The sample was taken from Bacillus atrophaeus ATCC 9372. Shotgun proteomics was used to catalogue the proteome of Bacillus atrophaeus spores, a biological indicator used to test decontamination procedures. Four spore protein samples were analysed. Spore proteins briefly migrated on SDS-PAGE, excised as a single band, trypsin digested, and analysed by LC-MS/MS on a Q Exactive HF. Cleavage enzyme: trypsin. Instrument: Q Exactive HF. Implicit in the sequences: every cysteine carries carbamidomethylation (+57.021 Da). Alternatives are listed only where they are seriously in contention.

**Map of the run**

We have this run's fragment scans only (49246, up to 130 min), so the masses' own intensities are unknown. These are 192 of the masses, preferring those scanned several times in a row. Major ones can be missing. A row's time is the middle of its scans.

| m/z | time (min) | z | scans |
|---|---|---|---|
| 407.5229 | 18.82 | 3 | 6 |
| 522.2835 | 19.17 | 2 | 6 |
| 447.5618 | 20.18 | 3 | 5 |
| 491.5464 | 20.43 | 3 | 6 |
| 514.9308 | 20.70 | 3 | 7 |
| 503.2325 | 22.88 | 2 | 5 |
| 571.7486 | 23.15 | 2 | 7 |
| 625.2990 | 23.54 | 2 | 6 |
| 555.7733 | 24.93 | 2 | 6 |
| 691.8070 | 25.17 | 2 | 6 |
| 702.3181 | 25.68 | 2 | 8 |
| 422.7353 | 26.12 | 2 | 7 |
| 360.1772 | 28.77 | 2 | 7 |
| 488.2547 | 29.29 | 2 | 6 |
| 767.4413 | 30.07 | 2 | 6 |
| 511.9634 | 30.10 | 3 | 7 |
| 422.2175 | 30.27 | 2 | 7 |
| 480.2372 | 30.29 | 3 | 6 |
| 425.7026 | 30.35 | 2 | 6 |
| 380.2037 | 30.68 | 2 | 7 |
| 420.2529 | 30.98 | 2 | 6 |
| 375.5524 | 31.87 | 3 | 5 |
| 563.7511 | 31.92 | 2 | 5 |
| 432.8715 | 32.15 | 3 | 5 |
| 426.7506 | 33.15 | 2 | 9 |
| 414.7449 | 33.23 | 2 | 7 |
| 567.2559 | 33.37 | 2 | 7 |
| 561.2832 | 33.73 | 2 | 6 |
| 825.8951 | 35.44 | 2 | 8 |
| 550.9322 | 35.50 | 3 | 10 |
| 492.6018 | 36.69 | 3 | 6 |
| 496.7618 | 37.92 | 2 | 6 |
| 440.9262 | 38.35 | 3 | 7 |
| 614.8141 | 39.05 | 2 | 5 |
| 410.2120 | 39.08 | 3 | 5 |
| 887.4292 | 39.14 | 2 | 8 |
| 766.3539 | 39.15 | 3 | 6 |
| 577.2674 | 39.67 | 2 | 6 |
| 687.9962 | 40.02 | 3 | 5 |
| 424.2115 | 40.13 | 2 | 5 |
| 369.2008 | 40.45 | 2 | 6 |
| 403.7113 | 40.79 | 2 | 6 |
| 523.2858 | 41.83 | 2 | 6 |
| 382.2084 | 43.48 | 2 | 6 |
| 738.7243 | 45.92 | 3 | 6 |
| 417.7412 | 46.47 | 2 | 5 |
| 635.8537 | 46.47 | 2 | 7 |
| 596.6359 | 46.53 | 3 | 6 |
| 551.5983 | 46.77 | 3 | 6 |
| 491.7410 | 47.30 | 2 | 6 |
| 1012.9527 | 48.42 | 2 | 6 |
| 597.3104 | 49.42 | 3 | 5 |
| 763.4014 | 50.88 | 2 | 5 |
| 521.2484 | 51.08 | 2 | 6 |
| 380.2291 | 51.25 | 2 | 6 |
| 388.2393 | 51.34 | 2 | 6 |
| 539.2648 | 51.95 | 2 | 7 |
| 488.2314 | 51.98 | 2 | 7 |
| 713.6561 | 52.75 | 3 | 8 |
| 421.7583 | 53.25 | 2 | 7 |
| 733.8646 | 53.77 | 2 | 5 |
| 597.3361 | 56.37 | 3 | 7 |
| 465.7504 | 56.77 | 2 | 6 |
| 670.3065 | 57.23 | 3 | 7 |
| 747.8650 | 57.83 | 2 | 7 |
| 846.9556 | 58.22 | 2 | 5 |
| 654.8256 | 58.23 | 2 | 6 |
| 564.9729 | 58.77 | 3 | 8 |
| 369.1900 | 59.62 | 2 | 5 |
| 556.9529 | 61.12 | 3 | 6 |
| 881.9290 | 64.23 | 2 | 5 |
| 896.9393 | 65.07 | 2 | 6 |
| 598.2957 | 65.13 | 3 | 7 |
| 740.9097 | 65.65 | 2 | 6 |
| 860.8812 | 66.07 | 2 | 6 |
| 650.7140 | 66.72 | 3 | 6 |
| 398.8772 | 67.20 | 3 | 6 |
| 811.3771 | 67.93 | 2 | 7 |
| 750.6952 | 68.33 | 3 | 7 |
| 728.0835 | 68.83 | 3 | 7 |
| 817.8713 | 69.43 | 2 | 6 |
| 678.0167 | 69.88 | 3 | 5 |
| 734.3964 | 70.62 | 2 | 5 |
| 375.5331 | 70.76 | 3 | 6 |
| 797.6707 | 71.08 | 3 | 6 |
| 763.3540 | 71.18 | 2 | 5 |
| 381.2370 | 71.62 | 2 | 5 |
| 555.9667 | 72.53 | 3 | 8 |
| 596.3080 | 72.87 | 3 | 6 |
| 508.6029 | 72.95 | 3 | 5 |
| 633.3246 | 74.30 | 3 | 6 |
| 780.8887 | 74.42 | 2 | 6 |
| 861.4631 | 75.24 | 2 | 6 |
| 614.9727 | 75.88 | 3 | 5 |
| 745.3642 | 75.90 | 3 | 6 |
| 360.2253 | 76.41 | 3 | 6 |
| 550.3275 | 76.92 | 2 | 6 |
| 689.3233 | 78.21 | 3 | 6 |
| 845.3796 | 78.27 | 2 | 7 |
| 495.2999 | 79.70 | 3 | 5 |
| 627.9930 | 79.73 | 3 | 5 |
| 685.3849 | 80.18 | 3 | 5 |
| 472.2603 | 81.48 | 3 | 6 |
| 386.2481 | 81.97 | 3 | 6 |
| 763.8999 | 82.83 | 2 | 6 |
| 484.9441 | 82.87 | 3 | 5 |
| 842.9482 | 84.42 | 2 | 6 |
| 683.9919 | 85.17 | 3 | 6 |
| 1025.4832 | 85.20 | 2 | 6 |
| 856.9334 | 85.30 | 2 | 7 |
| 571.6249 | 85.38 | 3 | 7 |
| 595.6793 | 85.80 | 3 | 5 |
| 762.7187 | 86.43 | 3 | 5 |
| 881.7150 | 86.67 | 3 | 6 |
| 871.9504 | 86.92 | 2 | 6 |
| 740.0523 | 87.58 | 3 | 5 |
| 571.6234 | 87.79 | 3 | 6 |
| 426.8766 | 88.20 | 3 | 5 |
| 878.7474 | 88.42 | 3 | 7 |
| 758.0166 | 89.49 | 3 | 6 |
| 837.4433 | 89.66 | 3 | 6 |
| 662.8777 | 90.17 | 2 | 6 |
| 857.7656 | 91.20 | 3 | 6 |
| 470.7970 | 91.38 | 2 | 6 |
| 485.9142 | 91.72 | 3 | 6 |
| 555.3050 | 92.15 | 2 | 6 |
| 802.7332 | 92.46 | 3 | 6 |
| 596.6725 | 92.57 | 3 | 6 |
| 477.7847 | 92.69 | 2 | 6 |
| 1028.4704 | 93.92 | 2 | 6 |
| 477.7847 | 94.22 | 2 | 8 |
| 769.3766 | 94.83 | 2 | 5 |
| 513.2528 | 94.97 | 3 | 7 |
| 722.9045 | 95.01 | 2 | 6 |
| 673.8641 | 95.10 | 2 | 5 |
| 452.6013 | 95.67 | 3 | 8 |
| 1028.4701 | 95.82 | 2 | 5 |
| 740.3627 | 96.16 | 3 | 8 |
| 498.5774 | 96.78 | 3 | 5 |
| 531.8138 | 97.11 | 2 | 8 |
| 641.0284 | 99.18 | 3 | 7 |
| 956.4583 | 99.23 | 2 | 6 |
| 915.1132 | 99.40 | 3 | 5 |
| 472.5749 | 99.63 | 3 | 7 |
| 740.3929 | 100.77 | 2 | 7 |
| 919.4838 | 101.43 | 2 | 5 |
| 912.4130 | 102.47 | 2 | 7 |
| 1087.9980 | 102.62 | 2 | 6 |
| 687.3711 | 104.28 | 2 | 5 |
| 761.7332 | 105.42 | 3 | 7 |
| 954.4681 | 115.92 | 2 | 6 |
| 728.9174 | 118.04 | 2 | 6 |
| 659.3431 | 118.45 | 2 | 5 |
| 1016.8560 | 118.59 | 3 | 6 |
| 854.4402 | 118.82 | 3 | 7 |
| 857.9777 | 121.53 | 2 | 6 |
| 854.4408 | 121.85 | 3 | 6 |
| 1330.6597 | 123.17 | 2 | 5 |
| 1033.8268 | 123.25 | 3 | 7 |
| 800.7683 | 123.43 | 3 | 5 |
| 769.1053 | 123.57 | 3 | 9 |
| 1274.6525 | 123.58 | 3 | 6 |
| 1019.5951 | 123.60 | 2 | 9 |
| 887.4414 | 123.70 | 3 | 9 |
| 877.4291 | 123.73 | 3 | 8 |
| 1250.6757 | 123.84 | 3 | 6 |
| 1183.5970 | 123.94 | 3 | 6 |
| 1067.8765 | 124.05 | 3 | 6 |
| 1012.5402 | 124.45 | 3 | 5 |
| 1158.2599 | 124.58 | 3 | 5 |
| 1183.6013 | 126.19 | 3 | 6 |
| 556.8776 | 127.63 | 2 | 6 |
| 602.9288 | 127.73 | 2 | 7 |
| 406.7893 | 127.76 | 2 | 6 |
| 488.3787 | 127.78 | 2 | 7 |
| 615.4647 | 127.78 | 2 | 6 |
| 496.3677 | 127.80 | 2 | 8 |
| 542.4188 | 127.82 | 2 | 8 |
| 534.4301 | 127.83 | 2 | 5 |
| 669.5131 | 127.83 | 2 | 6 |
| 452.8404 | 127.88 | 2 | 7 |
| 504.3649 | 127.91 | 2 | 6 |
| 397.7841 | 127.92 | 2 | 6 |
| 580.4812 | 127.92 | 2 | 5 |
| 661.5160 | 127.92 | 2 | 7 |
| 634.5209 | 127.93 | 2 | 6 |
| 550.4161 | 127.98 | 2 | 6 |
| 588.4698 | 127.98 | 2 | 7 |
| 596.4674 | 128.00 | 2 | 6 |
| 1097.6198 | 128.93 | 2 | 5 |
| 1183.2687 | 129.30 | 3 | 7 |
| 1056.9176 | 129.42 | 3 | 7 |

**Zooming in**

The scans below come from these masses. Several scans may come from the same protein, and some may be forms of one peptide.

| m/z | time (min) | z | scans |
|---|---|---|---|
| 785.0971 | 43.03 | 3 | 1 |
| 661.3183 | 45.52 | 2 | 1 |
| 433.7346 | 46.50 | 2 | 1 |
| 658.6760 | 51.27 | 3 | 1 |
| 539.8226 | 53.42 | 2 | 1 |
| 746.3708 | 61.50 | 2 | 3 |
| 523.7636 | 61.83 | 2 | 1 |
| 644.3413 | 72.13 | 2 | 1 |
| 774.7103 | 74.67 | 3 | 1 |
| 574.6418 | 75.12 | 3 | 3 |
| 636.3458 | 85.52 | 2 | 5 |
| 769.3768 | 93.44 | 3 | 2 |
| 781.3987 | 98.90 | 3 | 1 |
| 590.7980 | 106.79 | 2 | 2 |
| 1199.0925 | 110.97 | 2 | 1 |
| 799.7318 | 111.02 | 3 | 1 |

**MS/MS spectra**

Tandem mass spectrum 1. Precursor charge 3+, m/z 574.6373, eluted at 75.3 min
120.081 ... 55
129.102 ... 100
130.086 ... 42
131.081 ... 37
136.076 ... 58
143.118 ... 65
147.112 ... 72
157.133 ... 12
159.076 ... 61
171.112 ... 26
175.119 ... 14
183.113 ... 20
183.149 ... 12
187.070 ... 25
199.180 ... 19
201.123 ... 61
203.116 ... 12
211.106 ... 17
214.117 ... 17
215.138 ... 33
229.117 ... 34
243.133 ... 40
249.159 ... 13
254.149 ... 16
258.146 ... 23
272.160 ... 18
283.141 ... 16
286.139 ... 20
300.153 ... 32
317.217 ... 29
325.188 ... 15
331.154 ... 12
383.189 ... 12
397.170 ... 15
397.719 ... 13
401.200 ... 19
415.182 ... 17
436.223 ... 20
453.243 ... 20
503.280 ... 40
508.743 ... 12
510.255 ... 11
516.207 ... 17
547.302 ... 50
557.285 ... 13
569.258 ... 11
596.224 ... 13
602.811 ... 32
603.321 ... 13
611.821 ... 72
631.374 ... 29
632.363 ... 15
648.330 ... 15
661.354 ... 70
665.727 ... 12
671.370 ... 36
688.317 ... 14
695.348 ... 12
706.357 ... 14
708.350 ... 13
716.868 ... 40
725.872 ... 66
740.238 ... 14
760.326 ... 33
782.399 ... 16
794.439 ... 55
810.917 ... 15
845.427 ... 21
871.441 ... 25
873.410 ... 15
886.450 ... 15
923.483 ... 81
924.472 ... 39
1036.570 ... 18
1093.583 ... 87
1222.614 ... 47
Match: TGIEVEGIEYKGEGIK
Probability: 0.99
Competing matches: none
Source protein: Phenylalanine--tRNA ligase beta subunit (pheT, A0ABM5LZQ7)
Interpreted peaks: 129.102 y1-H2O, 1093.583 y10, 923.483 y8, 611.821 y11^2, 147.112 y1, 661.354 y12^2, 725.872 y13^2, 143.118 int(GI-CO), 159.076 b2, 201.123 int(EV-CO), 136.076 imm Y, 794.439 y7, 547.302 y10^2, 1222.614 y11, 130.086 y1-NH3, 716.868 y13-H2O^2, 243.133 int(IE), 503.280 y5, 131.081 a2, 229.117 int(EV), 215.138 int(IE-CO), 602.811 y11-H2O^2, 300.153 int(GIE), 317.217 y3, 631.374 y6, 171.112 int(GI), 187.070 int(EG), 286.139 int(VEG), 453.243 y8-H2O^2, 401.200 b4, 272.160 b3, 1036.570 y9, 415.182 int(EVEG), 211.106 int(EV-H2O), 254.149 b3-H2O, 810.917 y15^2, 397.719 y7^2, 383.189 b4-H2O

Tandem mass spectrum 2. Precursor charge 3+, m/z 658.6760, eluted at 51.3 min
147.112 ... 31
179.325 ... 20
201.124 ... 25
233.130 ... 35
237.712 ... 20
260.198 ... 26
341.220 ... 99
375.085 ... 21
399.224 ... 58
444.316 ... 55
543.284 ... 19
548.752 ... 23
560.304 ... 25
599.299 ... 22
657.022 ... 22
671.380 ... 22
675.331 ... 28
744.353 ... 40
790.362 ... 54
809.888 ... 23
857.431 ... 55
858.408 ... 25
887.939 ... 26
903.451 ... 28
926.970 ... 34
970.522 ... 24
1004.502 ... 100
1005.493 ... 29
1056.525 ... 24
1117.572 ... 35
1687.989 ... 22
Match: KAAENETLLTLDDQERK
Probability: 0.99
Competing matches: none
Source protein: Phenylalanine--tRNA ligase beta subunit (pheT, A0ABM5LZQ7)
Interpreted peaks: 1004.502 y8, 857.431 b8, 790.362 y6, 744.353 b7, 1117.572 y9, 147.112 y1, 903.451 y7, 675.331 y5, 887.939 y15^2, 560.304 y4, 970.522 b9, 543.284 y4-NH3

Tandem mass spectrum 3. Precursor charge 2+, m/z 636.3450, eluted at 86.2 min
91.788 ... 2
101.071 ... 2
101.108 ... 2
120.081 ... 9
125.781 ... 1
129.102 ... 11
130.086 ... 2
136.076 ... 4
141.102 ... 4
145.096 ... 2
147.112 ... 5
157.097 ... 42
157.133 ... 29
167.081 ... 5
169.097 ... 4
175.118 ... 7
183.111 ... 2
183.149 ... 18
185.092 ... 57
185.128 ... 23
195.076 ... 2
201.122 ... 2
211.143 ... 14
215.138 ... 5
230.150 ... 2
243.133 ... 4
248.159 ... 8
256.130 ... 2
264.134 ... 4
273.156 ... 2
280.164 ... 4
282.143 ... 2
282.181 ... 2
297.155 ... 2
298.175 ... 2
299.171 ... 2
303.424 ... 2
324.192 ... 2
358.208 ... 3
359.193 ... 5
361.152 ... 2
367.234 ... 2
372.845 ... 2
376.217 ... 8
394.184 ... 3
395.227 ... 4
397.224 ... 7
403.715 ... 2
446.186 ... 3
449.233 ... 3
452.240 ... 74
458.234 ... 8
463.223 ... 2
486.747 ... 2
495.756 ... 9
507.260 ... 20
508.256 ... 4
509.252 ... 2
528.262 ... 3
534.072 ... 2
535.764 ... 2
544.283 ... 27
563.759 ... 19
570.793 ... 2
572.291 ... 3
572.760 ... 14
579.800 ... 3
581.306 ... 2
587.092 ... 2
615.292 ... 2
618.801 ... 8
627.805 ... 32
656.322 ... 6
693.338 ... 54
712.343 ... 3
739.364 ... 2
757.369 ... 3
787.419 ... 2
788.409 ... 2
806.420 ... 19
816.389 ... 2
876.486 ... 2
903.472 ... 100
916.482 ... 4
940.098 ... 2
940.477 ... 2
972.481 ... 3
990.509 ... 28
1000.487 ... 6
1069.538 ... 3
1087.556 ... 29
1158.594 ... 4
Match: IAPSPLWMQTK
Probability: 0.99
Competing matches: none
Source protein: Phenylalanine--tRNA ligase beta subunit (pheT, A0ABM5LZQ7)
Interpreted peaks: 903.472 y7, 452.240 y7^2, 185.092 int(PS), 693.338 y5, 157.097 int(PS-CO), 157.133 a2, 1087.556 y9, 990.509 y8, 544.283 y9^2, 185.128 b2, 507.260 y4, 806.420 y6, 183.149 int(PL-CO), 211.143 int(PL), 129.102 y1-H2O, 495.756 y8^2, 376.217 y3, 248.159 y2, 397.224 int(PLW), 656.322 int(PLWMQ), 167.081 int(PS-H2O), 359.193 y3-NH3, 147.112 y1, 395.227 int(PSPL), 141.102 int(AP-CO), 264.134 int(PSP-H2O), 169.097 int(AP), 1158.594 y10, 280.164 int(SPL-H2O), 358.208 y3-H2O, 579.800 y10^2, 712.343 int(PSPLWM), 757.369 int(PLWMQT), 528.262 int(PLWM), 446.186 int(WMQ), 1069.538 y9-H2O, 298.175 int(SPL), 581.306 int(PSPLW), 282.143 int(PSP), 130.086 y1-NH3, 230.150 y2-H2O, 535.764 y9-NH3^2, 101.071 imm Q, 486.747 y8-H2O^2, 403.715 y6^2, 361.152 int(MQT), 256.130 int(APS), 788.409 y6-H2O, 282.181 b3, 570.793 y10-H2O^2, 101.108 imm K

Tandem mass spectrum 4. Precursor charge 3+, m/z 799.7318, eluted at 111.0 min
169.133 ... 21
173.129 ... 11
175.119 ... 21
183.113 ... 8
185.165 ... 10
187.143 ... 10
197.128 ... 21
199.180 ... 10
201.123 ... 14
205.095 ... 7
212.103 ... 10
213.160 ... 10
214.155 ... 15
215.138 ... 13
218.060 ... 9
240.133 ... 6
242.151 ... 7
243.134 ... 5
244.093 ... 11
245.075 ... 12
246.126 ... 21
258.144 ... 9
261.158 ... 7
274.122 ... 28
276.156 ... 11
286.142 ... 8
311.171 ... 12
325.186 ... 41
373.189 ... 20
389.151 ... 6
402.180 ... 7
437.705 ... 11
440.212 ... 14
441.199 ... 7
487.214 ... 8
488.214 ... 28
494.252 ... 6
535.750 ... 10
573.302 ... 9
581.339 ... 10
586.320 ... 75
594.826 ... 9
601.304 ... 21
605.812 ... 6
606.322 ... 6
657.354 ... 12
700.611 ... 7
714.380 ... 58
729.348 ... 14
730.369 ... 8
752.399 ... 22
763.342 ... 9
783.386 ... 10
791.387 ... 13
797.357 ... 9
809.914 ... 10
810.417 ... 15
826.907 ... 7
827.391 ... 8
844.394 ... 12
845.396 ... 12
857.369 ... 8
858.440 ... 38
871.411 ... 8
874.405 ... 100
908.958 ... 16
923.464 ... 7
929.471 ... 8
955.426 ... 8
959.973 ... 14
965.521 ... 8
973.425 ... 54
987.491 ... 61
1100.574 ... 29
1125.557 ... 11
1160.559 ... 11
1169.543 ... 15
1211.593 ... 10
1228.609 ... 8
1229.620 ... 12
Match: CLVDIGADEPVQIICGAPNVEK
Probability: 0.99
Competing matches: none
Source protein: Phenylalanine--tRNA ligase beta subunit (pheT, A0ABM5LZQ7)
Interpreted peaks: 874.405 y8, 586.320 y5, 987.491 y9, 714.380 y7, 973.425 b9, 325.186 int(PVQ), 1100.574 y10, 488.214 b4, 274.122 b2, 246.126 a2, 601.304 b5, 169.133 int(PV-CO), 197.128 int(PV), 373.189 b3, 214.155 int(QI-CO), 1169.543 b11, 440.212 int(PNVE), 729.348 b7, 845.396 b8 M+1, 245.075 int(DE), 844.394 b8, 657.354 y6, 311.171 int(PNV), 276.156 y2, 437.705 y8^2, 244.093 int(GAD), 185.165 int(LV-CO), 212.103 int(PN), 213.160 int(LV), 1211.593 y11-NH3, 573.302 a5, 218.060 int(CG), 258.144 y2-H2O, 955.426 b9-H2O, 857.369 y8-NH3, 242.151 int(QI), 441.199 int(DEPV), 402.180 int(ICGA), 494.252 y9^2, 605.812 y11-H2O^2

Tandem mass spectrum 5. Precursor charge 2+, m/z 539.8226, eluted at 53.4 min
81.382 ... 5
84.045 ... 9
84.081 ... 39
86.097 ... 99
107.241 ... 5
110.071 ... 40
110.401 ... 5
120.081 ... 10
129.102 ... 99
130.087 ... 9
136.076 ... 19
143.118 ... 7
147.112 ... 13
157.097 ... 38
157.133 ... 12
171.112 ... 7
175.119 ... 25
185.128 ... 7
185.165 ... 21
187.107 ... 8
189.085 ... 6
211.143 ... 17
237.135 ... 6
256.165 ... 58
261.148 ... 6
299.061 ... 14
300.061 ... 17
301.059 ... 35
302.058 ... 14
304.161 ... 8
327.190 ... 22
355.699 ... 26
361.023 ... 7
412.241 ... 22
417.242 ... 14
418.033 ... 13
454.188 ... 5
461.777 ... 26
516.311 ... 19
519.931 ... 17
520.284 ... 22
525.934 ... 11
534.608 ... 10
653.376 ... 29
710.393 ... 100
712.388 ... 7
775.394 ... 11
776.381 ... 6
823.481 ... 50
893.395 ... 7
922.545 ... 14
Match: GVVIGHVLER
Probability: 0.99
Competing matches: none
Source protein: Phenylalanine--tRNA ligase beta subunit (pheT, A0ABM5LZQ7)
Interpreted peaks: 710.393 y6, 129.102 a2, 86.097 imm L/I, 256.165 b3, 823.481 y7, 110.071 imm H, 157.097 b2, 653.376 y5, 355.699 y6^2, 461.777 y8^2, 175.119 y1, 327.190 y5^2, 412.241 y7^2, 516.311 y4, 417.242 y3, 922.545 y8, 84.045 imm E-H2O, 304.161 y2, 143.118 int(IG-CO), 171.112 int(IG), 237.135 int(HV)

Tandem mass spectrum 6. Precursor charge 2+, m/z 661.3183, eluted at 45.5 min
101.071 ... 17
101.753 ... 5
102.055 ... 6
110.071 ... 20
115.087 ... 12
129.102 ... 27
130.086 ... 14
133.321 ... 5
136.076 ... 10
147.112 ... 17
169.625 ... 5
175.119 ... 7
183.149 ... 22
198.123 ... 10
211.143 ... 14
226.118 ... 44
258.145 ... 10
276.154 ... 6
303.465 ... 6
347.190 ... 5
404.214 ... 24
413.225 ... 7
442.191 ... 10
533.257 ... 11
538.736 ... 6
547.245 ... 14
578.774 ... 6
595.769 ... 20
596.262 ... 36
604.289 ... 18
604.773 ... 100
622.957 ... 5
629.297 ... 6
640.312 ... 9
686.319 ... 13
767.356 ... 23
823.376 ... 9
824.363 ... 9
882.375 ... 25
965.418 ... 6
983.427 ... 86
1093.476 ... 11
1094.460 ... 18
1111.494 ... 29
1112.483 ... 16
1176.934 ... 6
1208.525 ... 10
Match: LPQTDYAEGAEK
Probability: 0.99
Competing matches: none
Source protein: Phenylalanine--tRNA ligase beta subunit (pheT, A0ABM5LZQ7)
Interpreted peaks: 604.773 y11^2, 983.427 y9, 226.118 int(PQ), 596.262 y11-NH3^2, 1111.494 y10, 129.102 y1-H2O, 882.375 y8, 404.214 y4, 767.356 y7, 183.149 a2, 595.769 y11-H2O^2, 604.289 y6, 1094.460 y10-NH3, 101.071 imm Q, 147.112 y1, 211.143 b2, 547.245 y10-H2O^2, 130.086 y1-NH3, 533.257 y5, 1093.476 y10-H2O, 258.145 y2-H2O, 1208.525 y11, 442.191 int(PQTD), 136.076 imm Y, 198.123 int(PQ-CO), 965.418 y9-H2O, 276.154 y2, 102.055 imm E, 347.190 y3

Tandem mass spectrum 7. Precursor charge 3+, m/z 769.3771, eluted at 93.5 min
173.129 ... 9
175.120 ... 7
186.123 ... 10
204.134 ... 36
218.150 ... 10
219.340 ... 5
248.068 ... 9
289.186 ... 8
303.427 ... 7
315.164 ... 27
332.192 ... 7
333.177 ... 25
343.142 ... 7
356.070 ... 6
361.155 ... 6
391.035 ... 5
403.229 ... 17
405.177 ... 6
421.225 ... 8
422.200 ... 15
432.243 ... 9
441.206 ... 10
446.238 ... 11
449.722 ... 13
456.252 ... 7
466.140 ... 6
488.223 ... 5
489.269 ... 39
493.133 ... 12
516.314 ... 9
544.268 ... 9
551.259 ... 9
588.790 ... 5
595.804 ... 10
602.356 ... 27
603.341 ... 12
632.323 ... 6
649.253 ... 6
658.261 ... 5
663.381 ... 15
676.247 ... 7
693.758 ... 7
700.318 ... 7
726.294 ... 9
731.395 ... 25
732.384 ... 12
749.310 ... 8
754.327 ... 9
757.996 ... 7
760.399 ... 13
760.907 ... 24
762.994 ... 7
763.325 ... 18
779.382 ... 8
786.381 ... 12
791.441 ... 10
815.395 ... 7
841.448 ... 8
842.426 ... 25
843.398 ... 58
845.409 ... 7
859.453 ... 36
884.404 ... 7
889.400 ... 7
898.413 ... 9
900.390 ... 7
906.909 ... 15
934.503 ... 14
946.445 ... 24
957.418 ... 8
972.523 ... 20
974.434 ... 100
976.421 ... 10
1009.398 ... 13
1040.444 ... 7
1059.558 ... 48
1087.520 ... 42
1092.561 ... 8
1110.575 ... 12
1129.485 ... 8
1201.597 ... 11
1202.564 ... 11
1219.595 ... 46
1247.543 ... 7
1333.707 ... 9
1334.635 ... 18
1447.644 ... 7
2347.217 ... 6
Match: LRGEESNGMICSLQELGVEGK
Probability: 0.99
Competing matches: none
Source protein: Phenylalanine--tRNA ligase beta subunit (pheT, A0ABM5LZQ7)
Interpreted peaks: 974.434 b9, 843.398 b8, 1059.558 y10, 1219.595 y11, 1087.520 b10, 489.269 y5, 204.134 y2, 859.453 y8, 602.356 y6, 315.164 y3-H2O, 842.426 y8-NH3, 333.177 y3, 731.395 y7, 946.445 a9, 972.523 y9, 422.200 b8^2, 786.381 b7, 1201.597 y11-H2O, 1202.564 y11-NH3, 186.123 y2-H2O, 432.243 y4, 544.268 b10^2, 248.068 int(CS), 957.418 b9-NH3, 841.448 y8-H2O, 421.225 y8-H2O^2, 1447.644 b13, 456.252 b4, 815.395 a8, 343.142 int(ICS-H2O), 1247.543 b11, 361.155 int(ICS)

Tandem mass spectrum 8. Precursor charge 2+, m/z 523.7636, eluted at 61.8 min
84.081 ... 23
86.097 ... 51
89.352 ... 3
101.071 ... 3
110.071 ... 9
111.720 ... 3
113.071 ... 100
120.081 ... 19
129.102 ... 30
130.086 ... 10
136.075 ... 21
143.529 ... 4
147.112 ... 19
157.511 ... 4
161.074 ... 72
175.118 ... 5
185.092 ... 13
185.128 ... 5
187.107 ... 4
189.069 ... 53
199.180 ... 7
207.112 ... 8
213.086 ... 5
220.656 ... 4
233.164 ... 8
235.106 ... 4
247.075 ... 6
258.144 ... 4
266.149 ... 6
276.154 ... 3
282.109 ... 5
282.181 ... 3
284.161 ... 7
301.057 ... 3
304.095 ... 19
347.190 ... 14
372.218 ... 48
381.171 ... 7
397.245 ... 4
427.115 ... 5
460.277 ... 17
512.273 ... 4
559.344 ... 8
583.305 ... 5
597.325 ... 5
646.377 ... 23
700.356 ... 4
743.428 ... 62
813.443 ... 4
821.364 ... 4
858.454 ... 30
Match: GMDPSVLAEK
Probability: 0.99
Competing matches: none
Source protein: Phenylalanine--tRNA ligase beta subunit (pheT, A0ABM5LZQ7)
Interpreted peaks: 161.074 a2, 743.428 y7, 189.069 b2, 86.097 imm L/I, 372.218 y7^2, 858.454 y8, 129.102 y1-H2O, 84.081 imm K-NH3, 646.377 y6, 147.112 y1, 304.095 b3, 460.277 y4, 347.190 y3, 185.092 int(PS), 130.086 y1-NH3, 559.344 y5, 284.161 int(PSV), 247.075 int(MD), 266.149 int(PSV-H2O), 597.325 int(PSVLAE), 185.128 int(LA), 213.086 int(DP), 187.107 int(SV), 397.245 int(PSVL), 258.144 y2-H2O, 276.154 y2

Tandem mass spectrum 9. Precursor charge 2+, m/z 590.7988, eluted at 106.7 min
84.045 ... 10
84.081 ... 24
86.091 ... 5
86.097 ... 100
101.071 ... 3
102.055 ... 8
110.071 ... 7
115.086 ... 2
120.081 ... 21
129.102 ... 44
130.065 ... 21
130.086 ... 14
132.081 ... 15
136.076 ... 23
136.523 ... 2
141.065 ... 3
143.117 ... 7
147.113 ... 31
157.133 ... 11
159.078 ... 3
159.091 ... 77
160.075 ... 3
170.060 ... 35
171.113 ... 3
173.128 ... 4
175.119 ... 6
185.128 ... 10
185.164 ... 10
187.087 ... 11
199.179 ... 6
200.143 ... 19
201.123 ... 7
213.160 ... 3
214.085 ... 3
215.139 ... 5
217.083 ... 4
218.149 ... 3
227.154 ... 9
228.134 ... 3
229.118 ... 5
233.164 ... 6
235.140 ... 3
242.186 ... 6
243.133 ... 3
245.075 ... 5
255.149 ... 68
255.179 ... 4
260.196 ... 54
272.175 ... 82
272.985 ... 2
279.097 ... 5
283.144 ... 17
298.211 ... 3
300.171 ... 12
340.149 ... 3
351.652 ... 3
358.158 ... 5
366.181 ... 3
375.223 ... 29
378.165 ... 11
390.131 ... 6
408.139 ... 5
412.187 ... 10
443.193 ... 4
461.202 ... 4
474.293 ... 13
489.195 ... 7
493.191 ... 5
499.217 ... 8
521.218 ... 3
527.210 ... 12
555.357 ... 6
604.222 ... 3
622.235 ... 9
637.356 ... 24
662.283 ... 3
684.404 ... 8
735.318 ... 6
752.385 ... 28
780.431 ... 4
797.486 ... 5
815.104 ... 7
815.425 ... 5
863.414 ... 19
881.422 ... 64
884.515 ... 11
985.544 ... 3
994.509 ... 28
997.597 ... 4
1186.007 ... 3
Match: WLEDYVDLK
Probability: 0.99
Competing matches: none
Source protein: Phenylalanine--tRNA ligase beta subunit (pheT, A0ABM5LZQ7)
Interpreted peaks: 86.097 imm L/I, 272.175 a2, 159.091 imm W, 881.422 y7, 260.196 y2, 129.102 y1-H2O, 147.113 y1, 375.223 y3, 752.385 y6, 994.509 y8, 637.356 y5, 84.081 imm K-NH3, 136.076 imm Y, 863.414 y7-H2O, 130.086 y1-NH3, 474.293 y4, 300.171 b2, 378.165 int(DYV), 84.045 imm E-H2O, 102.055 imm E, 201.123 int(DL-CO), 242.186 y2-H2O, 390.131 int(EDY-H2O), 279.097 int(DY), 229.118 int(DL), 408.139 int(EDY), 245.075 int(ED), 358.158 int(LED), 215.139 int(LE-CO), 493.191 int(DYVD), 217.083 int(ED-CO), 243.133 int(LE), 340.149 int(LED-H2O)
Likely co-fragmented peptide: AILSLEAPVLR (2+, m/z 591.37): 175.119 y1, 185.128 b2, 298.211 b3, 555.357 y5, 684.404 y6, 797.486 y7, 884.515 y8, 997.597 y9

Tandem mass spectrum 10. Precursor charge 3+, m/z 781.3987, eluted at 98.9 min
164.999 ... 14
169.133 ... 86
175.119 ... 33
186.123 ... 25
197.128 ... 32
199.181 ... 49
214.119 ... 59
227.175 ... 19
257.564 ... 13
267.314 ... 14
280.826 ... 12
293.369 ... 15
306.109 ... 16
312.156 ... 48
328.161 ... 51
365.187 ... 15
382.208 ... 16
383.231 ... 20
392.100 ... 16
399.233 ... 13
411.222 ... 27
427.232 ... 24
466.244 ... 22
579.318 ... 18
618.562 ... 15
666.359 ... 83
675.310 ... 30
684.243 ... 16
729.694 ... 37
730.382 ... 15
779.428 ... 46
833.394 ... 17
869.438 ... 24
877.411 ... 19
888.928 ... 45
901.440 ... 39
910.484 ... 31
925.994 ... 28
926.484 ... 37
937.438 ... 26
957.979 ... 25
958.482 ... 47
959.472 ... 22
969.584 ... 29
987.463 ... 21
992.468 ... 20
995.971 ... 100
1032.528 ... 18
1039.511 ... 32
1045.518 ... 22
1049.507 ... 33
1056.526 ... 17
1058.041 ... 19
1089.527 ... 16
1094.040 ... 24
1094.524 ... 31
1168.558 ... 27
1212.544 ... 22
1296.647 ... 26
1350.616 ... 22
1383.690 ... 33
Match: VNNVLGM[+15.9949]TISKEEMISIYQR as its M+1 isotope
Probability: 0.99
Competing matches: none
Source protein: Phenylalanine--tRNA ligase beta subunit (pheT, A0ABM5LZQ7)
Interpreted peaks: 666.359 y5, 214.119 b2, 328.161 b3, 958.482 y16^2 M+1, 779.428 y6, 901.440 y15^2, 1383.690 y11, 175.119 y1, 1039.511 y8, 910.484 y7, 1168.558 y9, 1296.647 y10, 186.123 a2, 957.979 y16^2, 869.438 y15-CH4SO^2, 427.232 b4, 466.244 y3, 1045.518 b10, 579.318 y4, 306.109 int(GM[+15.9949]T), 399.233 a4

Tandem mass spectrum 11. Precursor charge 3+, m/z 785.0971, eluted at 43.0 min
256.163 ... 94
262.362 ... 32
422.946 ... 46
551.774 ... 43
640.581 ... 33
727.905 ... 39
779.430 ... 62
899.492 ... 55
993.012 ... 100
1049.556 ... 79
Compared with scan 5, this peptide measures about 1274.64 Da heavier. Recurring here: that scan's b3. Moved by the same mass, divided by the ion's charge: that scan's y6^2 to 993.012 (y17^2 here), y7^2 to 1049.556 (y18^2 here).
Match: GVVIGHVLEREQHPNADKLNK
Probability: 0.60
Competing matches: none
Source protein: Phenylalanine--tRNA ligase beta subunit (pheT, A0ABM5LZQ7), if the peptide is right
Interpreted peaks: 993.012 y17^2, 256.163 b3, 1049.556 y18^2, 899.492 y8

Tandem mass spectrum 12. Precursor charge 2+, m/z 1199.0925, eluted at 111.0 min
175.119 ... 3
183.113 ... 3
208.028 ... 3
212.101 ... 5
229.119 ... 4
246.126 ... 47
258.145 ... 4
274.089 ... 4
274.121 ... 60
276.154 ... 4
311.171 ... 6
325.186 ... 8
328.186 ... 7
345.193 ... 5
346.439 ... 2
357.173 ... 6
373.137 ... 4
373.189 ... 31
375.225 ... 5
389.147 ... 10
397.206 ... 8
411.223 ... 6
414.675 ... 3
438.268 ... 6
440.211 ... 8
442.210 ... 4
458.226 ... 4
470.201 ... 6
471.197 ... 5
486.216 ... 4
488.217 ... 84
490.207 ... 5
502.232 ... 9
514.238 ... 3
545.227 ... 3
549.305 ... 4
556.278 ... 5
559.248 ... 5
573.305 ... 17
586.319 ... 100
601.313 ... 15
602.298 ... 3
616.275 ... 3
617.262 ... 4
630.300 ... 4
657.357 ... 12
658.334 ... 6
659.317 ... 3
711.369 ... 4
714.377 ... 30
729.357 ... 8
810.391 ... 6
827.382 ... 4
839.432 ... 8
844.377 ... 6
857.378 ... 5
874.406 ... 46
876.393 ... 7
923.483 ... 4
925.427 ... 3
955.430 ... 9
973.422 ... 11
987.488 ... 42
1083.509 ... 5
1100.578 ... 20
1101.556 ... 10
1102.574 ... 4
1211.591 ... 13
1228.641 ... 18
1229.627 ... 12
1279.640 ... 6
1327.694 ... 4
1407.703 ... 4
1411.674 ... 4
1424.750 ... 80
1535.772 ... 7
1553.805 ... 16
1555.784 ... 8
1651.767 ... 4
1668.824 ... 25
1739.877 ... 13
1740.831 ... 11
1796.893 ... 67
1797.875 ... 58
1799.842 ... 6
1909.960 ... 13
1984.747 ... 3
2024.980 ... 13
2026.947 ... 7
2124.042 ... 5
The same neutral mass as scan 4, in a different charge state and at about the same time. Shared peaks include that scan's b9, y2, y5, y6, y7, y8, y9 and y10.
Match: CLVDIGADEPVQIICGAPNVEK
Probability: 0.99
Competing matches: none
Source protein: Phenylalanine--tRNA ligase beta subunit (pheT, A0ABM5LZQ7)
Interpreted peaks: 586.319 y5, 488.217 b4, 1424.750 y13, 1796.893 y17, 274.121 b2, 246.126 a2, 874.406 y8, 987.488 y9, 373.189 b3, 714.377 y7, 1668.824 y15, 1100.578 y10, 1228.641 y11, 573.305 a5, 1553.805 y14, 601.313 b5, 2024.980 y19, 1909.960 y18, 1211.591 y11-NH3, 1739.877 y16, 657.357 y6, 1740.831 b16, 973.422 b9, 955.430 b9-H2O, 440.211 int(PNVE), 729.357 b7, 325.186 int(PVQ), 1535.772 y14-H2O, 328.186 int(LVD), 357.173 int(DIGA), 844.377 b8, 470.201 b4-H2O, 438.268 int(PVQI), 311.171 int(PNV), 658.334 b6, 2124.042 y20, 375.225 y3, 345.193 a3, 212.101 int(PN), 857.378 y8-NH3, 276.154 y2, 1407.703 y13-NH3, 373.137 int(GADE), 1327.694 y12, 258.145 y2-H2O, 1651.767 y15-NH3, 229.119 int(DI)

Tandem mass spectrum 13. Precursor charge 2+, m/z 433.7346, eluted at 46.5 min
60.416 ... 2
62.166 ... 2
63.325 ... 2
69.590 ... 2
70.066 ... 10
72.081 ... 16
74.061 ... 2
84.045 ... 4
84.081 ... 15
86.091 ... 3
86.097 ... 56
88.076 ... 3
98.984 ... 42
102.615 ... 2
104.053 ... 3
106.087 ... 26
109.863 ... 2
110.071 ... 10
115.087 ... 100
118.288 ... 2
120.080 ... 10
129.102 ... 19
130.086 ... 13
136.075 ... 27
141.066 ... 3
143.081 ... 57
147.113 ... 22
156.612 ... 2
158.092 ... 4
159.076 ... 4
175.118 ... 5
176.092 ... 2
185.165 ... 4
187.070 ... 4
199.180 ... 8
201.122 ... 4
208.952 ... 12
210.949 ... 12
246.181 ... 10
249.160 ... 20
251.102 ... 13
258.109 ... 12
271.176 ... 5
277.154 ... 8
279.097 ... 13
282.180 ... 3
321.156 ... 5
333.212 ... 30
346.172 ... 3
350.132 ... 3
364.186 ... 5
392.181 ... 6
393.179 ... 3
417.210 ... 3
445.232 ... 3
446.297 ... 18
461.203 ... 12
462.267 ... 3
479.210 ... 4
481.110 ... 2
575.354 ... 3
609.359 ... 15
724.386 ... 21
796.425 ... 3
Match: AADYISVK
Probability: 0.99
Competing matches: none
Source protein: Phenylalanine--tRNA ligase beta subunit (pheT, A0ABM5LZQ7)
Interpreted peaks: 115.087 a2, 143.081 b2, 86.097 imm L/I, 333.212 y3, 136.075 imm Y, 147.113 y1, 724.386 y6, 249.160 int(YI-CO), 129.102 y1-H2O, 446.297 y4, 72.081 imm V, 84.081 imm K-NH3, 609.359 y5, 251.102 int(DY-CO), 130.086 y1-NH3, 279.097 int(DY), 258.109 b3, 246.181 y2, 277.154 int(YI), 392.181 int(DYI), 364.186 int(YIS), 187.070 int(AD), 159.076 int(AD-CO), 201.122 int(IS), 479.210 int(DYIS), 350.132 int(ADY)

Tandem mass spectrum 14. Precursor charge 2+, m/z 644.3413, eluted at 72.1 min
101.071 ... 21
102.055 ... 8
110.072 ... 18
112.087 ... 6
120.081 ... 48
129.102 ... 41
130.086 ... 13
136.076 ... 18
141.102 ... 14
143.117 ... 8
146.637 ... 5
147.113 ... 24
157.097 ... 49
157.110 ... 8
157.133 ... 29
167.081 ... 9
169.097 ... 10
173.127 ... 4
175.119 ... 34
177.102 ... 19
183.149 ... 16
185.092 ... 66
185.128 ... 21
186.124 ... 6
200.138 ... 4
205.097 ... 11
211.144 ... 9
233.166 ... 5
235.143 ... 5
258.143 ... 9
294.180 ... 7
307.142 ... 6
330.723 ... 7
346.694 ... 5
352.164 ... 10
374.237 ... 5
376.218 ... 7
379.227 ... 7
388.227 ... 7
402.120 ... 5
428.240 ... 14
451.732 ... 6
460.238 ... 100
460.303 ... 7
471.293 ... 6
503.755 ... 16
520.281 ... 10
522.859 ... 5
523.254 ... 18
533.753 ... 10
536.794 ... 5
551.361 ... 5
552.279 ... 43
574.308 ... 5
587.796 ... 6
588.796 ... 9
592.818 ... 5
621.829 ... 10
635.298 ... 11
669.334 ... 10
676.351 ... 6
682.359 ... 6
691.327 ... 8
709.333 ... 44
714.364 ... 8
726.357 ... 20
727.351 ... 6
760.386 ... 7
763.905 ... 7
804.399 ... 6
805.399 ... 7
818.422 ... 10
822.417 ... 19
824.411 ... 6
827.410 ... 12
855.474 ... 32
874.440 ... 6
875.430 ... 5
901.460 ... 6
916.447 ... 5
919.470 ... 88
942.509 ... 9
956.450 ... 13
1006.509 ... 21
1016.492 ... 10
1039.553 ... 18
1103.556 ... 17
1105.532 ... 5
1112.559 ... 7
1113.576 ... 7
Against scan 3, this peptide measures about 15.99 Da heavier. The peaks in common include that scan's b2, y1 and y3. Moved by the same mass, divided by the ion's charge: that scan's y4 to 523.254, y5 to 709.333, y6 to 822.417, y7 to 919.470, y7^2 to 460.238.
Match: IAPSPLWM[+15.9949]QTK
Probability: 0.99
Competing matches: none
Source protein: Phenylalanine--tRNA ligase beta subunit (pheT, A0ABM5LZQ7)
Interpreted peaks: 460.238 y7^2, 919.470 y7, 709.333 y5, 552.279 y9^2, 129.102 y1-H2O, 855.474 y7-CH4SO, 157.133 a2, 147.113 y1, 101.071 imm Q, 185.128 b2, 1006.509 y8, 822.417 y6, 523.254 y4, 1039.553 y9-CH4SO, 1103.556 y9, 503.755 y8^2, 428.240 y7-CH4SO^2, 130.086 y1-NH3, 520.281 y9-CH4SO^2, 942.509 y8-CH4SO, 691.327 y5-H2O, 376.218 y3, 804.399 y6-H2O, 901.460 y7-H2O, 587.796 y10^2
Likely co-fragmented peptide: GFQETGPYFSR (2+, m/z 644.80): 175.119 y1, 205.097 b2, 669.334 y5, 726.357 y6, 827.410 y7, 956.450 y8

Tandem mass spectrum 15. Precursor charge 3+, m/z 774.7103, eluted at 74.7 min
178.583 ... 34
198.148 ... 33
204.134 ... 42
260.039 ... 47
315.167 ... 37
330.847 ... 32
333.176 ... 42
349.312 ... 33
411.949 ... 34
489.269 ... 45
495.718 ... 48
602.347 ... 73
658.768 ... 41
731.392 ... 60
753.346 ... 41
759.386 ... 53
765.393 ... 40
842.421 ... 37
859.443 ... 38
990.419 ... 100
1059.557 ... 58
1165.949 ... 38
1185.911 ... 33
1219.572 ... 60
Compared with scan 7, the neutral mass is about 16.00 Da heavier. Shared peaks include that scan's y2, y3, y5, y6, y7, y8 and y10. Moved by the same mass: scan 7's b9 to 990.419.
Match: LRGEESNGM[+15.9949]ICSLQELGVEGK
Probability: 0.90
Competing matches: none
Source protein: Phenylalanine--tRNA ligase beta subunit (pheT, A0ABM5LZQ7)
Interpreted peaks: 990.419 b9, 602.347 y6, 731.392 y7, 1059.557 y10, 495.718 b9^2, 489.269 y5, 204.134 y2, 333.176 y3, 859.443 y8, 315.167 y3-H2O, 842.421 y8-NH3

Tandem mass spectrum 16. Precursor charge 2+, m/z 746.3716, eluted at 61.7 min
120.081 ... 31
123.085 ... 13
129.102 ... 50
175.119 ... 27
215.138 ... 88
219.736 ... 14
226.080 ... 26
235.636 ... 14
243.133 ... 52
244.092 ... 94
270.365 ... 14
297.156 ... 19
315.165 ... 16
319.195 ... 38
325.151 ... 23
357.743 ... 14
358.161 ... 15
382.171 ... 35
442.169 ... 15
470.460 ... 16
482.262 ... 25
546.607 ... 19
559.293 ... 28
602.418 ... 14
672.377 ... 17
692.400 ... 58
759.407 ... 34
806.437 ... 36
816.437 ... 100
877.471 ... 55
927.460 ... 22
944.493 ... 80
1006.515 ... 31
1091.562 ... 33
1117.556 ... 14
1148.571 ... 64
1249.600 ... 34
Match: IEDQEANPLYTAK
Probability: 0.99
Competing matches: none
Source protein: Phenylalanine--tRNA ligase beta subunit (pheT, A0ABM5LZQ7)
Interpreted peaks: 215.138 a2, 692.400 y6, 877.471 y8, 243.133 b2, 129.102 y1-H2O, 319.195 y3, 806.437 y7, 1249.600 y11, 1006.515 y9, 482.262 y4, 358.161 b3, 1117.556 y10-NH3

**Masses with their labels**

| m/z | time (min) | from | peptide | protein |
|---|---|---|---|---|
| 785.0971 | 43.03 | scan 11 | GVVIGHVLEREQHPNADKLNK (uncertain) | pheT, if the peptide is right |
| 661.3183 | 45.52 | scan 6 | LPQTDYAEGAEK | pheT |
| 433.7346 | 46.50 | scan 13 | AADYISVK | pheT |
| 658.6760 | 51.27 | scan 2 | KAAENETLLTLDDQERK | pheT |
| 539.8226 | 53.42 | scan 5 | GVVIGHVLER | pheT |
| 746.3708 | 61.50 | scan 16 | IEDQEANPLYTAK | pheT |
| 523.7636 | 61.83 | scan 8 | GMDPSVLAEK | pheT |
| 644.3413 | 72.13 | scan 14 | IAPSPLWM[+15.9949]QTK | pheT |
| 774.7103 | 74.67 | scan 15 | LRGEESNGM[+15.9949]ICSLQELGVEGK | pheT |
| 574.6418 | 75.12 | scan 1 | TGIEVEGIEYKGEGIK | pheT |
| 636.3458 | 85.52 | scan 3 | IAPSPLWMQTK | pheT |
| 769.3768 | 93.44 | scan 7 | LRGEESNGMICSLQELGVEGK | pheT |
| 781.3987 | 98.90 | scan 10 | VNNVLGM[+15.9949]TISKEEMISIYQR as its M+1 isotope | pheT |
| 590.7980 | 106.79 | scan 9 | WLEDYVDLK | pheT |
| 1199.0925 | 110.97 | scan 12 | CLVDIGADEPVQIICGAPNVEK | pheT |
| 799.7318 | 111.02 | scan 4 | CLVDIGADEPVQIICGAPNVEK | pheT |

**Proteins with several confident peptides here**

- Scans 1, 2, 3, 4, 5, 6, 7, 8, 9, 10, 12, 13, 14, 15 and 16: 12 peptides of Phenylalanine--tRNA ligase beta subunit (pheT, A0ABM5LZQ7). These scans cover residues 7-25, 29-54, 66-87, 111-131, 196-228, 235-245, 289-305 and 421-440 of its 804 residues. Scan 11 may belong here too.